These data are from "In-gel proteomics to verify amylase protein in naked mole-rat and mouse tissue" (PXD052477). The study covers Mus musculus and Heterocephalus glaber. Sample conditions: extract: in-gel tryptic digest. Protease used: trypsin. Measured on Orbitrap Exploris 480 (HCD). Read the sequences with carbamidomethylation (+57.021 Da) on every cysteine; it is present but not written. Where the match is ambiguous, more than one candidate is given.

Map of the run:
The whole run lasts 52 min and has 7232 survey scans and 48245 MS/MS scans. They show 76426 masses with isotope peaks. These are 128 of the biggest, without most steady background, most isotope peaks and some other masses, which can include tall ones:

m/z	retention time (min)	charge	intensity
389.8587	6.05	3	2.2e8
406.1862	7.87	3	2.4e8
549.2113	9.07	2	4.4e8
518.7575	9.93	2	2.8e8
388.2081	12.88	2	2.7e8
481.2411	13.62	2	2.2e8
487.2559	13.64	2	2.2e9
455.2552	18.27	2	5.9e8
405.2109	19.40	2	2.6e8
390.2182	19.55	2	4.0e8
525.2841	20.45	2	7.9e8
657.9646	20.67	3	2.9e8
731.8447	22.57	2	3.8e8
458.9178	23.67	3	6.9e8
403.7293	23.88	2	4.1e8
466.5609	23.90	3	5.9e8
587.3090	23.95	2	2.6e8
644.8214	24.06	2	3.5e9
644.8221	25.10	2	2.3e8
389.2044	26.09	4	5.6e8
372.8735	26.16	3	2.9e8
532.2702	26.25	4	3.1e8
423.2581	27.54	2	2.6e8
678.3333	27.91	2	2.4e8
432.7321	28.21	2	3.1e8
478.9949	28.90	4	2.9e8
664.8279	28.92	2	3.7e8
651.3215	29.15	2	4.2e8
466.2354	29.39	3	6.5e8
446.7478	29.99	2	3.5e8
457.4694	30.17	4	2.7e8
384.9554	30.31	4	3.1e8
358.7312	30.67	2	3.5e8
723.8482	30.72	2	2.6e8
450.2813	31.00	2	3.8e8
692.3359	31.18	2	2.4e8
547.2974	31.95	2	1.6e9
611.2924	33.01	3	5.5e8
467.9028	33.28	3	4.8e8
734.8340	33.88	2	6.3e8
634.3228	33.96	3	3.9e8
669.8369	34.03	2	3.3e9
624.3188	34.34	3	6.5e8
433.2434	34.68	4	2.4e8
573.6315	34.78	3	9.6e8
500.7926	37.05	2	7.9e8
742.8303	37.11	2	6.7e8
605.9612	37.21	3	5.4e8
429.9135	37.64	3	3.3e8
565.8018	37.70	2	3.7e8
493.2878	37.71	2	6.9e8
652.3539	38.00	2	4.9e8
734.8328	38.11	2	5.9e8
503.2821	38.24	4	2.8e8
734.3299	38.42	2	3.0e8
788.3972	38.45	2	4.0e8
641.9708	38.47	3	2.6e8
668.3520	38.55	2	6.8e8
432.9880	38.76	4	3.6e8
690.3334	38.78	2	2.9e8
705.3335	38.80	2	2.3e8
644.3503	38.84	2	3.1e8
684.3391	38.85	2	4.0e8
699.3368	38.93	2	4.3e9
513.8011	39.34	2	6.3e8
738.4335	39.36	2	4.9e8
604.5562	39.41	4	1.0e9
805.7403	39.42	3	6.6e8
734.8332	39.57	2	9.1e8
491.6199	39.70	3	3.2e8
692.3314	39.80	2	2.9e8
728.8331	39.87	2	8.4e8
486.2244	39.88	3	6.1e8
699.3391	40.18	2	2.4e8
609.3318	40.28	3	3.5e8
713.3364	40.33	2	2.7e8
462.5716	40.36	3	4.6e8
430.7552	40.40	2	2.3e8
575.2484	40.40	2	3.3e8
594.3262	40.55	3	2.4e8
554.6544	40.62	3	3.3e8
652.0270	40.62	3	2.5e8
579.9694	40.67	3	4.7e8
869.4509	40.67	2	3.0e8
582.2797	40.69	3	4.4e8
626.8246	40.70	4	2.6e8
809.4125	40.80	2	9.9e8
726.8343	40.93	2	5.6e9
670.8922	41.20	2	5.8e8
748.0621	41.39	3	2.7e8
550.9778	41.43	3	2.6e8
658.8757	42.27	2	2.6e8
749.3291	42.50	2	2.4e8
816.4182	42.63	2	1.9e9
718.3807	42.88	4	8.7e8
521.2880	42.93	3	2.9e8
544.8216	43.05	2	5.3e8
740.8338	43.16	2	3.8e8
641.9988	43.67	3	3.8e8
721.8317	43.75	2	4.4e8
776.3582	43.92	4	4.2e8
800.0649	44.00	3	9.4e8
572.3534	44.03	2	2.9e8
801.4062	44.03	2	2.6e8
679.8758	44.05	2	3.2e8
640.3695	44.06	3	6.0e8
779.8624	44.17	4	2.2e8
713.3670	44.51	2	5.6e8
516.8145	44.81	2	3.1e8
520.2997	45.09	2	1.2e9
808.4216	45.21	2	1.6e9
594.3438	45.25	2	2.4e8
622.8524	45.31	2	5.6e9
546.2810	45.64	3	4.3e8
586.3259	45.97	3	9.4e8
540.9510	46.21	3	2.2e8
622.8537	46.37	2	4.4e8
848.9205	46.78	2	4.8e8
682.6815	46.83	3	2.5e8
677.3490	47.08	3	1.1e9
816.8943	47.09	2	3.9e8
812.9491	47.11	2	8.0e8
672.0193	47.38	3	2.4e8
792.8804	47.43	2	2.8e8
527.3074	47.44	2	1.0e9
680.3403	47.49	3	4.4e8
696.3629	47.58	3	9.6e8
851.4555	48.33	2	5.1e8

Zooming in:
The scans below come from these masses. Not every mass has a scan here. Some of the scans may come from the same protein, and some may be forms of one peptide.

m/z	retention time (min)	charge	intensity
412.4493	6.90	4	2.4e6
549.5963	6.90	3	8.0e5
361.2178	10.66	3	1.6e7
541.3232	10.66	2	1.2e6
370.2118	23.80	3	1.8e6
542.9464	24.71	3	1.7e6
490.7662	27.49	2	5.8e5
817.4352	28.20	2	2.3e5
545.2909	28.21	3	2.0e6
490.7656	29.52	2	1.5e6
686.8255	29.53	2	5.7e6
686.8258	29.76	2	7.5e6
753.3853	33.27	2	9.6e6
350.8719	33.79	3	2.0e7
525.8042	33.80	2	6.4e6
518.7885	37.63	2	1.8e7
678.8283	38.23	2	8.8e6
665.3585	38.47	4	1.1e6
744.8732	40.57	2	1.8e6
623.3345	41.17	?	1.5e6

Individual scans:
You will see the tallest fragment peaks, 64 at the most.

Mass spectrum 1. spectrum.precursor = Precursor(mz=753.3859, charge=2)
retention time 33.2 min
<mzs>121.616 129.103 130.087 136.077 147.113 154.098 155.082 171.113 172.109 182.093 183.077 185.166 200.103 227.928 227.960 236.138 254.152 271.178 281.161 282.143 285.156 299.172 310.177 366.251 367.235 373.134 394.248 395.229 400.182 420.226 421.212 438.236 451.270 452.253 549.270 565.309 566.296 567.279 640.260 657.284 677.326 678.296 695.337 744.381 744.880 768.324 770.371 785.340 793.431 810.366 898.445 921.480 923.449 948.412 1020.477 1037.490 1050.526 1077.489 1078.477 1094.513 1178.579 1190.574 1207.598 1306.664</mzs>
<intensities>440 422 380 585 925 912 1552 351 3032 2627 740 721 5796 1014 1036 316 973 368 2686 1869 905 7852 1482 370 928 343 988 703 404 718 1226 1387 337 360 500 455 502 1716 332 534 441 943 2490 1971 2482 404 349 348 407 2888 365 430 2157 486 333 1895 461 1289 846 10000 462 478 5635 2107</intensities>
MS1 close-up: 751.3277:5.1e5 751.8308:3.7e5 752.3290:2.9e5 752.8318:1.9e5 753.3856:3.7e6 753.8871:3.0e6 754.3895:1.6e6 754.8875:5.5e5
Suggested sequence: QAVIGNLDQEQYK
ID confidence: 99%
Source protein: Uncharacterized protein KIAA0513 homolog isoform X2 (Kiaa0513, G5BJF5, Heterocephalus glaber)
Annotated peaks:
129.103 y1-H2O
130.087 y1-NH3
136.077 immonium Y
147.113 y1
171.113 internal AV
172.109 a2
182.093 b2-H2O
183.077 b2-NH3
200.103 b2
271.178 a3
281.161 b3-H2O
282.143 b3-NH3
285.156 internal IGN
299.172 b3
310.177 y2
373.134 internal DQE
394.248 b4-H2O
395.229 b4-NH3
400.182 internal GNLD
420.226 y3-H2O
421.212 y3-NH3
438.236 y3
451.270 b5-H2O
452.253 b5-NH3
549.270 y4-H2O
565.309 b6-H2O
566.296 b6-NH3
567.279 y4
677.326 y5-H2O
695.337 y5
744.381 p-H2O²⁺
744.880 p-H2O²⁺ iso1
810.366 y6
921.480 b9-H2O
923.449 y7
1037.490 y8
1050.526 b10-H2O
1077.489 y9-NH3
1094.513 y9
1178.579 b11-H2O
1190.574 y10-NH3
1207.598 y10
1306.664 y11

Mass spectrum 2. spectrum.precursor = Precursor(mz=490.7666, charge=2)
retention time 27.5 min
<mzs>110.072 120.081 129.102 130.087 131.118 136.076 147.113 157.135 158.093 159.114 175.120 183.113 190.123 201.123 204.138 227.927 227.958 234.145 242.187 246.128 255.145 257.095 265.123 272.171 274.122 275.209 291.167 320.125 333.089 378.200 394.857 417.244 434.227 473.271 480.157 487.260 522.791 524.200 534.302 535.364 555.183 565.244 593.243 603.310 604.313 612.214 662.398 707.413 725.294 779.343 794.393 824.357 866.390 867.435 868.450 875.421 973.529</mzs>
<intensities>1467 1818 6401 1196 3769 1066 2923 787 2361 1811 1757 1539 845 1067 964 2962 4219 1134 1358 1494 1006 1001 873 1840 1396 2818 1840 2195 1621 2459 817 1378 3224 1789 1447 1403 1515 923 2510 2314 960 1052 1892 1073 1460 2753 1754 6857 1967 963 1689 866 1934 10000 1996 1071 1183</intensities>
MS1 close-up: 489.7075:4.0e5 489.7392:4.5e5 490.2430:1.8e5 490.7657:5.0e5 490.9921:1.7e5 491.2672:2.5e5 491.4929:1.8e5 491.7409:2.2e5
Suggested sequence: LCGDFLKK
ID confidence: 90%
Source protein: Uncharacterized protein KIAA0513 homolog isoform X2 (Kiaa0513, G5BJF5, Heterocephalus glaber)
Annotated peaks:
120.081 immonium F
129.102 y1-H2O
130.087 y1-NH3
147.113 y1
246.128 a2
274.122 b2
275.209 y2
320.125 internal GDF
333.089 internal CGD
434.227 y7²⁺
480.157 internal CGDF
535.364 y4
565.244 a5
593.243 b5
707.413 y6
867.435 y7

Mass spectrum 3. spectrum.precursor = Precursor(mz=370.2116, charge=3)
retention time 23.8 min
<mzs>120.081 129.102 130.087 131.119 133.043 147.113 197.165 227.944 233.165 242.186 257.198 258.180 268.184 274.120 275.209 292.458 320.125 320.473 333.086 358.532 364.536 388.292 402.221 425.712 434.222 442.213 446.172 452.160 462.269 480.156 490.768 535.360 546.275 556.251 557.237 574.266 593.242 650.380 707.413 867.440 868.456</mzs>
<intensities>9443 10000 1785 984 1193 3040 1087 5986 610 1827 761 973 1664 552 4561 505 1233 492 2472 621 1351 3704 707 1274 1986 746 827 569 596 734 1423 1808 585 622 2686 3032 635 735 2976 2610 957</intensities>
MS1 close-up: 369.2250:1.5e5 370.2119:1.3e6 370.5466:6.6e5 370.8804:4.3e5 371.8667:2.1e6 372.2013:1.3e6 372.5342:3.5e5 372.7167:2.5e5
Against scan 2, this peptide measures about 128.09 Da heavier. Recurring here: that scan's y1, y2, y4, y6, y7 and y7²⁺. Moved by the same mass: scan 2's b2 to 402.221 (b3 here).
Suggested sequence: KLCGDFLKK
ID confidence: 99%
Source protein: Uncharacterized protein KIAA0513 homolog isoform X2 (Kiaa0513, G5BJF5, Heterocephalus glaber)
Annotated peaks:
120.081 immonium F
129.102 y1-H2O
130.087 y1-NH3
133.043 immonium C(cam)
147.113 y1
242.186 b2
257.198 y2-H2O
258.180 y2-NH3
268.184 y4²⁺
274.120 internal LC
275.209 y2
320.125 internal GDF
333.086 internal CGD
364.536 p-NH3³⁺
388.292 y3
402.221 b3
425.712 y7-NH3²⁺
434.222 y7²⁺
442.213 b4-NH3
446.172 internal LCGD
480.156 internal CGDF
490.768 y8²⁺
535.360 y4
546.275 a5
556.251 b5-H2O
557.237 b5-NH3
574.266 b5
650.380 y5
707.413 y6
867.440 y7

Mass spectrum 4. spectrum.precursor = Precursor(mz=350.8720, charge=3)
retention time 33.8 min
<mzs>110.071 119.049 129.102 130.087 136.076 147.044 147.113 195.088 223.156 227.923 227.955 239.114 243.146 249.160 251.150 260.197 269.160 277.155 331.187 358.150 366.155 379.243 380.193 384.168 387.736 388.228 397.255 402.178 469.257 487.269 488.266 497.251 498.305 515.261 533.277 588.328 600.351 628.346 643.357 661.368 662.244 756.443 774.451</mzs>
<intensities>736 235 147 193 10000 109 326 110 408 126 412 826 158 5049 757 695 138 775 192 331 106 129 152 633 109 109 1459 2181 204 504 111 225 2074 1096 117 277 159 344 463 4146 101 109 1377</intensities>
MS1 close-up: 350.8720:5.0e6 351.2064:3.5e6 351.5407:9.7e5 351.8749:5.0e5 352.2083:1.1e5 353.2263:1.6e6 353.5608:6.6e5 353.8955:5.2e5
Suggested sequence: IYLYTHLK
ID confidence: 99%
Source protein: Uncharacterized protein KIAA0513 homolog isoform X2 (Kiaa0513, G5BJF5, Heterocephalus glaber)
Annotated peaks:
110.071 immonium H
129.102 y1-H2O
130.087 y1-NH3
136.076 immonium Y
147.113 y1
223.156 internal HL-CO
239.114 internal TH
249.160 a2
251.150 internal HL
260.197 y2
277.155 b2
331.187 y5²⁺
379.243 y3-H2O
384.168 internal YTH-H2O
397.255 y3
402.178 internal YTH
469.257 y7²⁺
498.305 y4
515.261 internal LYTH
643.357 y5-H2O
661.368 y5
756.443 y6-H2O
774.451 y6

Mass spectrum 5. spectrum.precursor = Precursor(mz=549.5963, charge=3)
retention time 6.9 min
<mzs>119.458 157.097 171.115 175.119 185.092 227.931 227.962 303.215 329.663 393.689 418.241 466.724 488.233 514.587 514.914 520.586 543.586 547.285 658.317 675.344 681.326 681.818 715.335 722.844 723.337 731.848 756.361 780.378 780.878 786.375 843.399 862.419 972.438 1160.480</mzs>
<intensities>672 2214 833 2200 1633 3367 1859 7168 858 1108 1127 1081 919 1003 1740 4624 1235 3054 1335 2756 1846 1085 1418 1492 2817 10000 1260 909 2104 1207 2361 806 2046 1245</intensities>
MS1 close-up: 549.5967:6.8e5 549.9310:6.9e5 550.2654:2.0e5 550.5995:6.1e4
Suggested sequence: SPTTRGDAGEQEDKR
ID confidence: 99%
Source protein: Uncharacterized protein KIAA0513 homolog isoform X2 (Kiaa0513, G5BJF5, Heterocephalus glaber)
Annotated peaks:
157.097 a2
175.119 y1
185.092 b2
303.215 y2
329.663 y5-NH3²⁺
393.689 b8²⁺
418.241 y3
466.724 y8²⁺
488.233 y13³⁺
520.586 y14³⁺
547.285 y4
658.317 y5-NH3
675.344 y5
681.326 y12²⁺
715.335 b7
722.844 y13-H2O²⁺
723.337 y13-NH3²⁺
731.848 y13²⁺
780.378 y14²⁺
786.375 b8
843.399 b9
972.438 b10

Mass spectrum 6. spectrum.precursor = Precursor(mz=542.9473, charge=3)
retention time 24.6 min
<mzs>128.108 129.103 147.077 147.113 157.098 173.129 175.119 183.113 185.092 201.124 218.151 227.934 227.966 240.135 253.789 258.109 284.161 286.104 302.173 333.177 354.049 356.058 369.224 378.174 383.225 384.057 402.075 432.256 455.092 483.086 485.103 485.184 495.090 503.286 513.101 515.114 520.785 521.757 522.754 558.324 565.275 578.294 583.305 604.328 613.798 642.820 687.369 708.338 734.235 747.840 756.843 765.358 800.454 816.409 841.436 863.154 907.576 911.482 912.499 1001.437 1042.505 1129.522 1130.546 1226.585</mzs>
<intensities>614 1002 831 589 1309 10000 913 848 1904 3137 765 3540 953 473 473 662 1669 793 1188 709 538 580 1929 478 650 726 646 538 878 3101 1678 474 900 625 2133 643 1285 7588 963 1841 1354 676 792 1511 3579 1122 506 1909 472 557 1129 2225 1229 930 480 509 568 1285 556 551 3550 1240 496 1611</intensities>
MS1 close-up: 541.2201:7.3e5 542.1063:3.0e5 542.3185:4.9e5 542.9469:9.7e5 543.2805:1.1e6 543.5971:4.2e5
Suggested sequence: TVTVPSPEEEPKGEK
ID confidence: 99%
Source protein: Uncharacterized protein KIAA0513 homolog isoform X2 (Kiaa0513, G5BJF5, Heterocephalus glaber)
Annotated peaks:
129.103 y1-H2O
147.113 y1
157.098 internal PS-CO
173.129 a2
183.113 b2-H2O
185.092 internal PS
201.124 b2
284.161 b3-H2O
302.173 b3
333.177 y3
383.225 b4-H2O
521.757 y9²⁺
558.324 y5
565.275 y10²⁺
613.798 y11²⁺
687.369 y6
816.409 y7
1042.505 y9
1226.585 y11

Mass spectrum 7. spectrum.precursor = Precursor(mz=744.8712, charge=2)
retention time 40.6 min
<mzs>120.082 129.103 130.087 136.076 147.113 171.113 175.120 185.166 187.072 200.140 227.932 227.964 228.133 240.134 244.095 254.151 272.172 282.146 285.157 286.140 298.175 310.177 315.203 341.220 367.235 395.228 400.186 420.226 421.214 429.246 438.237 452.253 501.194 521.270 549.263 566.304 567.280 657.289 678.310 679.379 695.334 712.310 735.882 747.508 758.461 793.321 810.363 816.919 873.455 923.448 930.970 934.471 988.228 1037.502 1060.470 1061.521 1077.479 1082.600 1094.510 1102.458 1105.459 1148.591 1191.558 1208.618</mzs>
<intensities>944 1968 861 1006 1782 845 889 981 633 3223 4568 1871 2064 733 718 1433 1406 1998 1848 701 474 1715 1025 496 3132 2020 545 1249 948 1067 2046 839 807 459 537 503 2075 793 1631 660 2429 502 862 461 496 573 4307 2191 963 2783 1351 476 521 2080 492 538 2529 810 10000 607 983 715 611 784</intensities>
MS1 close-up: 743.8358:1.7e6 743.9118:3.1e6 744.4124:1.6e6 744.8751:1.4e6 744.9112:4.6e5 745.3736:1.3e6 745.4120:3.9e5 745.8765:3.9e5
Relative to scan 1, the neutral mass is about 17.03 Da lighter. The peaks in common include that scan's y2, y3, y4, y5, y6, y7, y8 and y9. Moved by the same mass: that scan's b3 to 282.146.
Suggested sequence: (-17.03)-QAVIGNLDQEQYK
ID confidence: 99%
Source protein: Uncharacterized protein KIAA0513 homolog isoform X2 (Kiaa0513, G5BJF5, Heterocephalus glaber)
Annotated peaks:
129.103 y1-H2O
130.087 y1-NH3
136.076 immonium Y
147.113 y1
171.113 internal AV
200.140 internal NL-CO
228.133 internal NL
244.095 internal DQ
254.151 a3
282.146 b3
285.157 internal IGN
310.177 y2
341.220 internal AVIG
367.235 a4
395.228 b4
400.186 internal GNLD
420.226 y3-H2O
421.214 y3-NH3
438.237 y3
452.253 b5
501.194 internal DQEQ
549.263 b6-NH3
566.304 b6
567.280 y4
678.310 y5-NH3
679.379 b7
695.334 y5
810.363 y6
923.448 y7
1037.502 y8
1077.479 y9-NH3
1094.510 y9

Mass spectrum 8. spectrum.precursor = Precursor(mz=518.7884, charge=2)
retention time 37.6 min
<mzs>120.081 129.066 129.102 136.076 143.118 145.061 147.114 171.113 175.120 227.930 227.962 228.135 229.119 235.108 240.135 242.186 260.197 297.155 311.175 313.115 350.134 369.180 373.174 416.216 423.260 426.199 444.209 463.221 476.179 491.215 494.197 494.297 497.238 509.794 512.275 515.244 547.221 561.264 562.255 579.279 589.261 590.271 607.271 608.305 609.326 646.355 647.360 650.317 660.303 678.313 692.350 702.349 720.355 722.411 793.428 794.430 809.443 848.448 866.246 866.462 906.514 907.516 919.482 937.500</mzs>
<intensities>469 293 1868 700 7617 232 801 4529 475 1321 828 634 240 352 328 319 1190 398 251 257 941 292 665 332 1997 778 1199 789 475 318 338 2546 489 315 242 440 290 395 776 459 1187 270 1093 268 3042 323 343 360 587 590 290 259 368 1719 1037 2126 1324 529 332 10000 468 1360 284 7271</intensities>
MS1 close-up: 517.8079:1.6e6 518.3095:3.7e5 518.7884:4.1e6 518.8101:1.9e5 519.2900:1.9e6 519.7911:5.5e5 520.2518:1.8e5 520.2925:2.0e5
Suggested sequence: VAGSIDAYLK
ID confidence: 99%
Source protein: Uncharacterized protein KIAA0513 homolog isoform X2 (Kiaa0513, G5BJF5, Heterocephalus glaber)
Annotated peaks:
129.066 internal AG
129.102 y1-H2O
136.076 immonium Y
143.118 a2
145.061 internal GS
147.114 y1
171.113 b2
228.135 b3
229.119 internal ID
235.108 internal AY
242.186 y2-H2O
260.197 y2
297.155 b4-H2O
350.134 internal DAY
373.174 internal GSID
423.260 y3
463.221 internal IDAY
494.297 y4
609.326 y5
722.411 y6
809.443 y7
848.448 y8-H2O
866.462 y8
919.482 y9-H2O
937.500 y9

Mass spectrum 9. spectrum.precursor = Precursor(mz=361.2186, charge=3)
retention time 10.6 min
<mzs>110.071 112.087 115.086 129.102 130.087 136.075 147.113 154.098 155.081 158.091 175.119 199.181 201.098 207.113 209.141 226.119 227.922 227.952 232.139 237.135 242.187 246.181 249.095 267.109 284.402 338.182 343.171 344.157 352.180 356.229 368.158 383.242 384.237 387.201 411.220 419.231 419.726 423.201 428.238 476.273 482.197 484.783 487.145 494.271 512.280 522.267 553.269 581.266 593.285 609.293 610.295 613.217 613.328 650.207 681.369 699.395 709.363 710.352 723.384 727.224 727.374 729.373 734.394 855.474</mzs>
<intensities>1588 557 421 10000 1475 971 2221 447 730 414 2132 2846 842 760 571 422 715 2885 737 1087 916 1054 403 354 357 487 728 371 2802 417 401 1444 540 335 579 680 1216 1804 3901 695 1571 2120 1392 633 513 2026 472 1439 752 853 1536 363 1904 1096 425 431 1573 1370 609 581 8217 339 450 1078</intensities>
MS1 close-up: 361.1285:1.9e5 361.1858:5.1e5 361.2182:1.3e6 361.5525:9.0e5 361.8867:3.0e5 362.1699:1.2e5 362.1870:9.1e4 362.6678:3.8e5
Suggested sequence: LLKNTEHVK
ID confidence: 99%
Source protein: Uncharacterized protein KIAA0513 homolog isoform X2 (Kiaa0513, G5BJF5, Heterocephalus glaber)
Annotated peaks:
110.071 immonium H
129.102 y1-H2O
130.087 y1-NH3
147.113 y1
199.181 a2
209.141 internal HV-CO
237.135 internal HV
242.187 internal LK
246.181 y2
267.109 internal EH
356.229 internal LKN
368.158 internal TEH
383.242 y3
419.231 y7-H2O²⁺
419.726 y7-NH3²⁺
428.238 y7²⁺
476.273 y8-NH3²⁺
482.197 internal NTEH
484.783 y8²⁺
494.271 y4-H2O
512.280 y4
613.328 y5
699.395 b6
709.363 y6-H2O
710.352 y6-NH3
727.374 y6
855.474 y7

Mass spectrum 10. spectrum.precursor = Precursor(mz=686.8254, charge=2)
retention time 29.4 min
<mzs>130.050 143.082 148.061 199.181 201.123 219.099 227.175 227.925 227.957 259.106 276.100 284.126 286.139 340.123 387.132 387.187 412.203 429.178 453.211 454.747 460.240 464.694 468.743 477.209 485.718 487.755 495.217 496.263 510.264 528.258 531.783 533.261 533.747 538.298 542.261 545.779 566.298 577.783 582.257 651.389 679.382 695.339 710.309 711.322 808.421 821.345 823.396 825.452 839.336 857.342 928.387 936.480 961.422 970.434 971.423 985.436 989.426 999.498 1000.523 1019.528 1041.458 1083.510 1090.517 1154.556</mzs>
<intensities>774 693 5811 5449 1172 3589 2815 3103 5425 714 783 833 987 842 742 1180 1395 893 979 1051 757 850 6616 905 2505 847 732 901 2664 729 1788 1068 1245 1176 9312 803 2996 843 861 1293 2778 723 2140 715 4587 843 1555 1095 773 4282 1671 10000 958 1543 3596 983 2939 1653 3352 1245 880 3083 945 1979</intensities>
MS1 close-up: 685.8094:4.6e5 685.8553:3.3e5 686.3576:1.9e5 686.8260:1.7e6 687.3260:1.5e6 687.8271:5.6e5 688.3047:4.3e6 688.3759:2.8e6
Suggested sequence: LLSDHIEQM(+15.99)AAE
ID confidence: 99%
Source protein: Uncharacterized protein KIAA0513 homolog isoform X2 (Kiaa0513, G5BJF5, Heterocephalus glaber)
Annotated peaks:
130.050 y1-H2O
143.082 internal AA
148.061 y1
199.181 a2
201.123 internal LS
219.099 y2
227.175 b2
276.100 internal QM(+15.99)
340.123 internal SDH
453.211 internal LSDH
468.743 b8²⁺
533.261 b9-H2O²⁺
533.747 b9-NH3²⁺
538.298 a5
542.261 b9²⁺
566.298 b5
577.783 b10²⁺
679.382 b6
808.421 b7
936.480 b8
1083.510 b9
1154.556 b10

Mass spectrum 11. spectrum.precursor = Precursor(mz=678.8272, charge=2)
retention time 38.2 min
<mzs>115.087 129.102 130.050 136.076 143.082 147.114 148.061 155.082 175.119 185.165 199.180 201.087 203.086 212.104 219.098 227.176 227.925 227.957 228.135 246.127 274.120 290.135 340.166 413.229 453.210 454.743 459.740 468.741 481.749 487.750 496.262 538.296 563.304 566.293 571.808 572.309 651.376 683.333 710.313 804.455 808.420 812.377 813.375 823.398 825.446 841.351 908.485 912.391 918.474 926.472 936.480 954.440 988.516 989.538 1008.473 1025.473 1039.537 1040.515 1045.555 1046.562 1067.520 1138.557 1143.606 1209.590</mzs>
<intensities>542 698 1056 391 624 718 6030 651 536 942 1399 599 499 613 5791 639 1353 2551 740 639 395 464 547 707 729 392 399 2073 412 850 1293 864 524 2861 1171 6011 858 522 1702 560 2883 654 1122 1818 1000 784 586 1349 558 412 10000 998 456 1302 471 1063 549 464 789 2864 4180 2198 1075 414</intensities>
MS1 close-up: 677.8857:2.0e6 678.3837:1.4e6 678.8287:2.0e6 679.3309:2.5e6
Against scan 10, the neutral mass is about 16.00 Da lighter. The peaks in common include that scan's b2, b5, b7, b8, b8²⁺, y1 and y2. Moved by the same mass: scan 10's b9 to 1067.520, b10 to 1138.557.
Suggested sequence: LLSDHIEQMAAE
ID confidence: 99%
Source protein: Uncharacterized protein KIAA0513 homolog isoform X2 (Kiaa0513, G5BJF5, Heterocephalus glaber)
Annotated peaks:
115.087 internal AA-CO
130.050 y1-H2O
143.082 internal AA
148.061 y1
199.180 a2
201.087 y2-H2O
203.086 internal MA
219.098 y2
227.176 b2
274.120 internal MAA
290.135 y3
453.210 internal LSDH
459.740 b8-H2O²⁺
468.741 b8²⁺
538.296 a5
566.293 b5
808.420 b7
908.485 a8
918.474 b8-H2O
936.480 b8
1067.520 b9
1138.557 b10
1209.590 b11

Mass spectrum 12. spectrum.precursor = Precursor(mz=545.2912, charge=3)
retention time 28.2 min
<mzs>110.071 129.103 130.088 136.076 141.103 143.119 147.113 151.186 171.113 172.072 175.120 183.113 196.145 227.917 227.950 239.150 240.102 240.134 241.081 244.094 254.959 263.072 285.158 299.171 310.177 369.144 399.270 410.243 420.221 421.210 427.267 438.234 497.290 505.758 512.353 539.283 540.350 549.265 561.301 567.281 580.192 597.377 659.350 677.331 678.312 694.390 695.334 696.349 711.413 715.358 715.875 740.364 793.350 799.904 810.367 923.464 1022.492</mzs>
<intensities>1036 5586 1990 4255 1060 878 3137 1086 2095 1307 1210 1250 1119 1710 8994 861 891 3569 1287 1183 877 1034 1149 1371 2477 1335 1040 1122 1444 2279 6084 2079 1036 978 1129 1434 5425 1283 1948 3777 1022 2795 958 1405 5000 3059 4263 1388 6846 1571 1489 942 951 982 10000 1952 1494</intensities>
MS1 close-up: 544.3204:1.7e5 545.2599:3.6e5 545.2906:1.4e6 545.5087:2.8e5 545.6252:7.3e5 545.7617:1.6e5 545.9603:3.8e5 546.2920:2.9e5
Against scan 1, this peptide measures about 128.09 Da heavier. Recurring here: that scan's y1, y2, y3, y4, y5, y6 and y7. Shifted by that mass: scan 1's b3 to 427.267 (b4 here).
Suggested sequence: KQAVIGNLDQEQYK
ID confidence: 99%
Source protein: Uncharacterized protein KIAA0513 homolog isoform X2 (Kiaa0513, G5BJF5, Heterocephalus glaber)
Annotated peaks:
129.103 y1-H2O
130.088 y1-NH3
136.076 immonium Y
143.119 internal AV-CO
147.113 y1
171.113 internal AV
172.072 internal GN
239.150 b2-H2O
240.134 b2-NH3
244.094 internal DQ
285.158 internal IGN
299.171 internal QAV
310.177 y2
399.270 a4
410.243 b4-NH3
421.210 y3-NH3
427.267 b4
438.234 y3
512.353 a5
539.283 p-H2O³⁺
540.350 b5
549.265 y4-H2O
567.281 y4
597.377 b6
677.331 y5-H2O
678.312 y5-NH3
694.390 b7-NH3
695.334 y5
711.413 b7
793.350 y6-NH3
810.367 y6
923.464 y7

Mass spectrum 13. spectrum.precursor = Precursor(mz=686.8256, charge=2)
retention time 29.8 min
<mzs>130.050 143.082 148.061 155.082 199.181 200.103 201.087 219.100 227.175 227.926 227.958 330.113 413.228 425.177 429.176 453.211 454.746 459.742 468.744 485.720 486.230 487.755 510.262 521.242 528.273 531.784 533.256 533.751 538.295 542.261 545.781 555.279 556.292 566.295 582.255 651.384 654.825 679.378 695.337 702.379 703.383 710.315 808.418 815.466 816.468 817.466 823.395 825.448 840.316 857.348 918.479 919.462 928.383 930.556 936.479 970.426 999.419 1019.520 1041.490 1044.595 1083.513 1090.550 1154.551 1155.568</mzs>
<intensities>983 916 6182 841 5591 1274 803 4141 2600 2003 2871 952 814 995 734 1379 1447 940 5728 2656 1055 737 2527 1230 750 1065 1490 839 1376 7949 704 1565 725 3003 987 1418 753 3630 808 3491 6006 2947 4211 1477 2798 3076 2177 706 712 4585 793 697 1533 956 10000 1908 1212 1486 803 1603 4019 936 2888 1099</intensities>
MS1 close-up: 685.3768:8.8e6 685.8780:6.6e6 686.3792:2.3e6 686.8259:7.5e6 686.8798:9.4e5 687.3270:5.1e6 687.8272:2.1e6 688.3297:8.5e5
Same precursor as scan 10 and at about the same time. Recurring here: scan 10's b7, b8, b8²⁺, b9, b9²⁺, b10, y1 and y2.
Suggested sequence: LLSDHIEQM(+15.99)AAE
ID confidence: 99%
Source protein: Uncharacterized protein KIAA0513 homolog isoform X2 (Kiaa0513, G5BJF5, Heterocephalus glaber)
Annotated peaks:
130.050 y1-H2O
143.082 internal AA
148.061 y1
199.181 a2
201.087 y2-H2O
219.100 y2
227.175 b2
453.211 internal LSDH
459.742 b8-H2O²⁺
468.744 b8²⁺
533.256 b9-H2O²⁺
533.751 b9-NH3²⁺
538.295 a5
542.261 b9²⁺
566.295 b5
651.384 a6
654.825 p-CH4SO²⁺
679.378 b6
808.418 b7
918.479 b8-H2O
919.462 b8-NH3
936.479 b8
1019.520 b9-CH4SO
1083.513 b9
1090.550 b10-CH4SO
1154.551 b10

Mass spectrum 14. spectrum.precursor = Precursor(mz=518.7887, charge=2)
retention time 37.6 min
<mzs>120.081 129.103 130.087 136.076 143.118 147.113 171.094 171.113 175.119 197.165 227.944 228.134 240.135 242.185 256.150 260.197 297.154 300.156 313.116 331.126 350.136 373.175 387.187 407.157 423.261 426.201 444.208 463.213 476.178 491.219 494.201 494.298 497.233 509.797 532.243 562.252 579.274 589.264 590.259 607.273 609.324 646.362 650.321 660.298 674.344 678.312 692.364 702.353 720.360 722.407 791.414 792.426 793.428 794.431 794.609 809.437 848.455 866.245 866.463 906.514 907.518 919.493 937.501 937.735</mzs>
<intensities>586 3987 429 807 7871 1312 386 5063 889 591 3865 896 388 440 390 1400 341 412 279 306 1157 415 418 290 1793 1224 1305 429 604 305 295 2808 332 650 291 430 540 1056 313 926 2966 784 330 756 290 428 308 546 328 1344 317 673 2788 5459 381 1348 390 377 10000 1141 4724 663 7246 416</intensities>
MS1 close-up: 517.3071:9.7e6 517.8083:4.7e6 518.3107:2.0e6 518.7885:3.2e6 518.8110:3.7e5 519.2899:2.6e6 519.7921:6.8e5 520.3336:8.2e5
The same precursor as scan 8 and at about the same time. Shared peaks include that scan's y2, y3, y4, y5, y6, y7, y8 and y9.
Suggested sequence: VAGSIDAYLK
ID confidence: 99%
Source protein: Uncharacterized protein KIAA0513 homolog isoform X2 (Kiaa0513, G5BJF5, Heterocephalus glaber)
Annotated peaks:
129.103 y1-H2O
130.087 y1-NH3
136.076 immonium Y
143.118 a2
147.113 y1
171.113 b2
228.134 b3
242.185 y2-H2O
260.197 y2
297.154 b4-H2O
300.156 internal IDA
350.136 internal DAY
373.175 internal GSID
387.187 internal SIDA
423.261 y3
494.298 y4
609.324 y5
722.407 y6
809.437 y7
848.455 y8-H2O
866.463 y8
919.493 y9-H2O
937.501 y9

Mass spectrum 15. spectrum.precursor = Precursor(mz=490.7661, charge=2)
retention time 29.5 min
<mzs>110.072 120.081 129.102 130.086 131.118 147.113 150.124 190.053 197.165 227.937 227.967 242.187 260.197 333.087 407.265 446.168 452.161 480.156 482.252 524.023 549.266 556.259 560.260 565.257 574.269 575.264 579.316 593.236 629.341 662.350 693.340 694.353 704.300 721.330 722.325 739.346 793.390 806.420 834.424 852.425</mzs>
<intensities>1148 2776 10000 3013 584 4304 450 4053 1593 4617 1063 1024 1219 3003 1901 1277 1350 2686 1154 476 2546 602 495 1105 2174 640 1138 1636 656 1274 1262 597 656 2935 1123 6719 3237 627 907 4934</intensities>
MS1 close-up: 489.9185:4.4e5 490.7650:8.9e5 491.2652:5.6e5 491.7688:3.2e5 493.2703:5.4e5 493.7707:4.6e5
Against scan 3, this peptide measures about 128.10 Da lighter. Recurring here: that scan's b2, b5 and y1. Moved by the same mass: scan 3's y3 to 260.197 (y2 here), y4 to 407.265 (y3 here), y6 to 579.316 (y5 here), y7 to 739.346 (y6 here).
Suggested sequence: KLCGDFLK
ID confidence: 99%
Source protein: Uncharacterized protein KIAA0513 homolog isoform X2 (Kiaa0513, G5BJF5, Heterocephalus glaber)
Annotated peaks:
120.081 immonium F
129.102 y1-H2O
130.086 y1-NH3
147.113 y1
242.187 b2
260.197 y2
333.087 internal CGD
407.265 y3
446.168 internal LCGD
480.156 internal CGDF
482.252 p-NH3²⁺
556.259 b5-H2O
574.269 b5
579.316 y5
693.340 a6
704.300 b6-NH3
721.330 b6
722.325 y6-NH3
739.346 y6
806.420 a7
834.424 b7
852.425 y7

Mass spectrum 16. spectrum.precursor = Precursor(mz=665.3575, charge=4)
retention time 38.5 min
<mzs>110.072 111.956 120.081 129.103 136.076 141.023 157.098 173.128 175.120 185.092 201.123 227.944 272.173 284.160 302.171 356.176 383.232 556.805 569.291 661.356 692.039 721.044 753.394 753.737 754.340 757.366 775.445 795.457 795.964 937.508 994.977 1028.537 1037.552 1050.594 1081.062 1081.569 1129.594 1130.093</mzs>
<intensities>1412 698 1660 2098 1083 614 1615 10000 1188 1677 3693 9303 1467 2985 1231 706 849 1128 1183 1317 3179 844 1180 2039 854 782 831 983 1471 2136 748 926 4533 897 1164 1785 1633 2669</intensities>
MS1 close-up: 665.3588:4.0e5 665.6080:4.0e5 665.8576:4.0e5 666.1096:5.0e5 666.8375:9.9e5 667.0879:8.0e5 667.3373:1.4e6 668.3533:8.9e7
Compared with scan 6, the neutral mass is about 1031.58 Da heavier. Shared peaks include that scan's b2 and b3. Moved by the same mass, divided by the ion's charge: scan 6's y9²⁺ to 1037.552 (y17²⁺ here), y11²⁺ to 1129.594 (y19²⁺ here).
Suggested sequence: TVTVPSPEEEPKGEKIYLYTHLK
ID confidence: 90%
Source protein: Uncharacterized protein KIAA0513 homolog isoform X2 (Kiaa0513, G5BJF5, Heterocephalus glaber)
Annotated peaks:
110.072 immonium H
129.103 y1-H2O
136.076 immonium Y
157.098 internal PS-CO
173.128 a2
185.092 internal PS
201.123 b2
284.160 b3-H2O
302.171 b3
383.232 b4-H2O
661.356 y5
692.039 y17³⁺
721.044 b19³⁺
753.394 y19³⁺
795.457 y13²⁺
795.964 y13²⁺ iso1
937.508 y7
1028.537 y17-H2O²⁺
1037.552 y17²⁺
1050.594 y8
1081.062 b19²⁺
1081.569 b19²⁺ iso1
1129.594 y19²⁺
1130.093 y19²⁺ iso1

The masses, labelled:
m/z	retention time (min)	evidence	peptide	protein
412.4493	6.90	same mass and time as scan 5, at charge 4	SPTTRGDAGEQEDKR	Uncharacterized protein KIAA0513 homolog isoform X2 (G5BJF5)
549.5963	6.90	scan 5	SPTTRGDAGEQEDKR	Uncharacterized protein KIAA0513 homolog isoform X2 (G5BJF5)
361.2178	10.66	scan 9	LLKNTEHVK	Uncharacterized protein KIAA0513 homolog isoform X2 (G5BJF5)
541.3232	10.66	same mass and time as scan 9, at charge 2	LLKNTEHVK	Uncharacterized protein KIAA0513 homolog isoform X2 (G5BJF5)
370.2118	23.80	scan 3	KLCGDFLKK	Uncharacterized protein KIAA0513 homolog isoform X2 (G5BJF5)
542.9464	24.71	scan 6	TVTVPSPEEEPKGEK	Uncharacterized protein KIAA0513 homolog isoform X2 (G5BJF5)
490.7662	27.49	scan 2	LCGDFLKK	Uncharacterized protein KIAA0513 homolog isoform X2 (G5BJF5)
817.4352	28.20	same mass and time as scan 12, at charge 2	KQAVIGNLDQEQYK	Uncharacterized protein KIAA0513 homolog isoform X2 (G5BJF5)
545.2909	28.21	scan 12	KQAVIGNLDQEQYK	Uncharacterized protein KIAA0513 homolog isoform X2 (G5BJF5)
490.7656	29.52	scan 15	KLCGDFLK	Uncharacterized protein KIAA0513 homolog isoform X2 (G5BJF5)
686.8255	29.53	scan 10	LLSDHIEQM(+15.99)AAE	Uncharacterized protein KIAA0513 homolog isoform X2 (G5BJF5)
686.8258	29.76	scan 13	LLSDHIEQM(+15.99)AAE	Uncharacterized protein KIAA0513 homolog isoform X2 (G5BJF5)
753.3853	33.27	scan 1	QAVIGNLDQEQYK	Uncharacterized protein KIAA0513 homolog isoform X2 (G5BJF5)
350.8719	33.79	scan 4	IYLYTHLK	Uncharacterized protein KIAA0513 homolog isoform X2 (G5BJF5)
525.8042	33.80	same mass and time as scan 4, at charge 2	IYLYTHLK	Uncharacterized protein KIAA0513 homolog isoform X2 (G5BJF5)
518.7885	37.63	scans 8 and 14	VAGSIDAYLK	Uncharacterized protein KIAA0513 homolog isoform X2 (G5BJF5)
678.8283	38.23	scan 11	LLSDHIEQMAAE	Uncharacterized protein KIAA0513 homolog isoform X2 (G5BJF5)
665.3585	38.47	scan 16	TVTVPSPEEEPKGEKIYLYTHLK	Uncharacterized protein KIAA0513 homolog isoform X2 (G5BJF5)
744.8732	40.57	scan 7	(-17.03)-QAVIGNLDQEQYK	Uncharacterized protein KIAA0513 homolog isoform X2 (G5BJF5)
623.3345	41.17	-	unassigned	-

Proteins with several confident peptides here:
- Scans 1, 2, 3, 4, 5, 6, 7, 8, 9, 10, 11, 12, 13, 14, 15 and 16: 12 peptides of Uncharacterized protein KIAA0513 homolog isoform X2 (Kiaa0513, G5BJF5, Heterocephalus glaber). These scans cover residues 205-214, 230-238, 270-292, 319-333 and 374-407 of its 407 residues.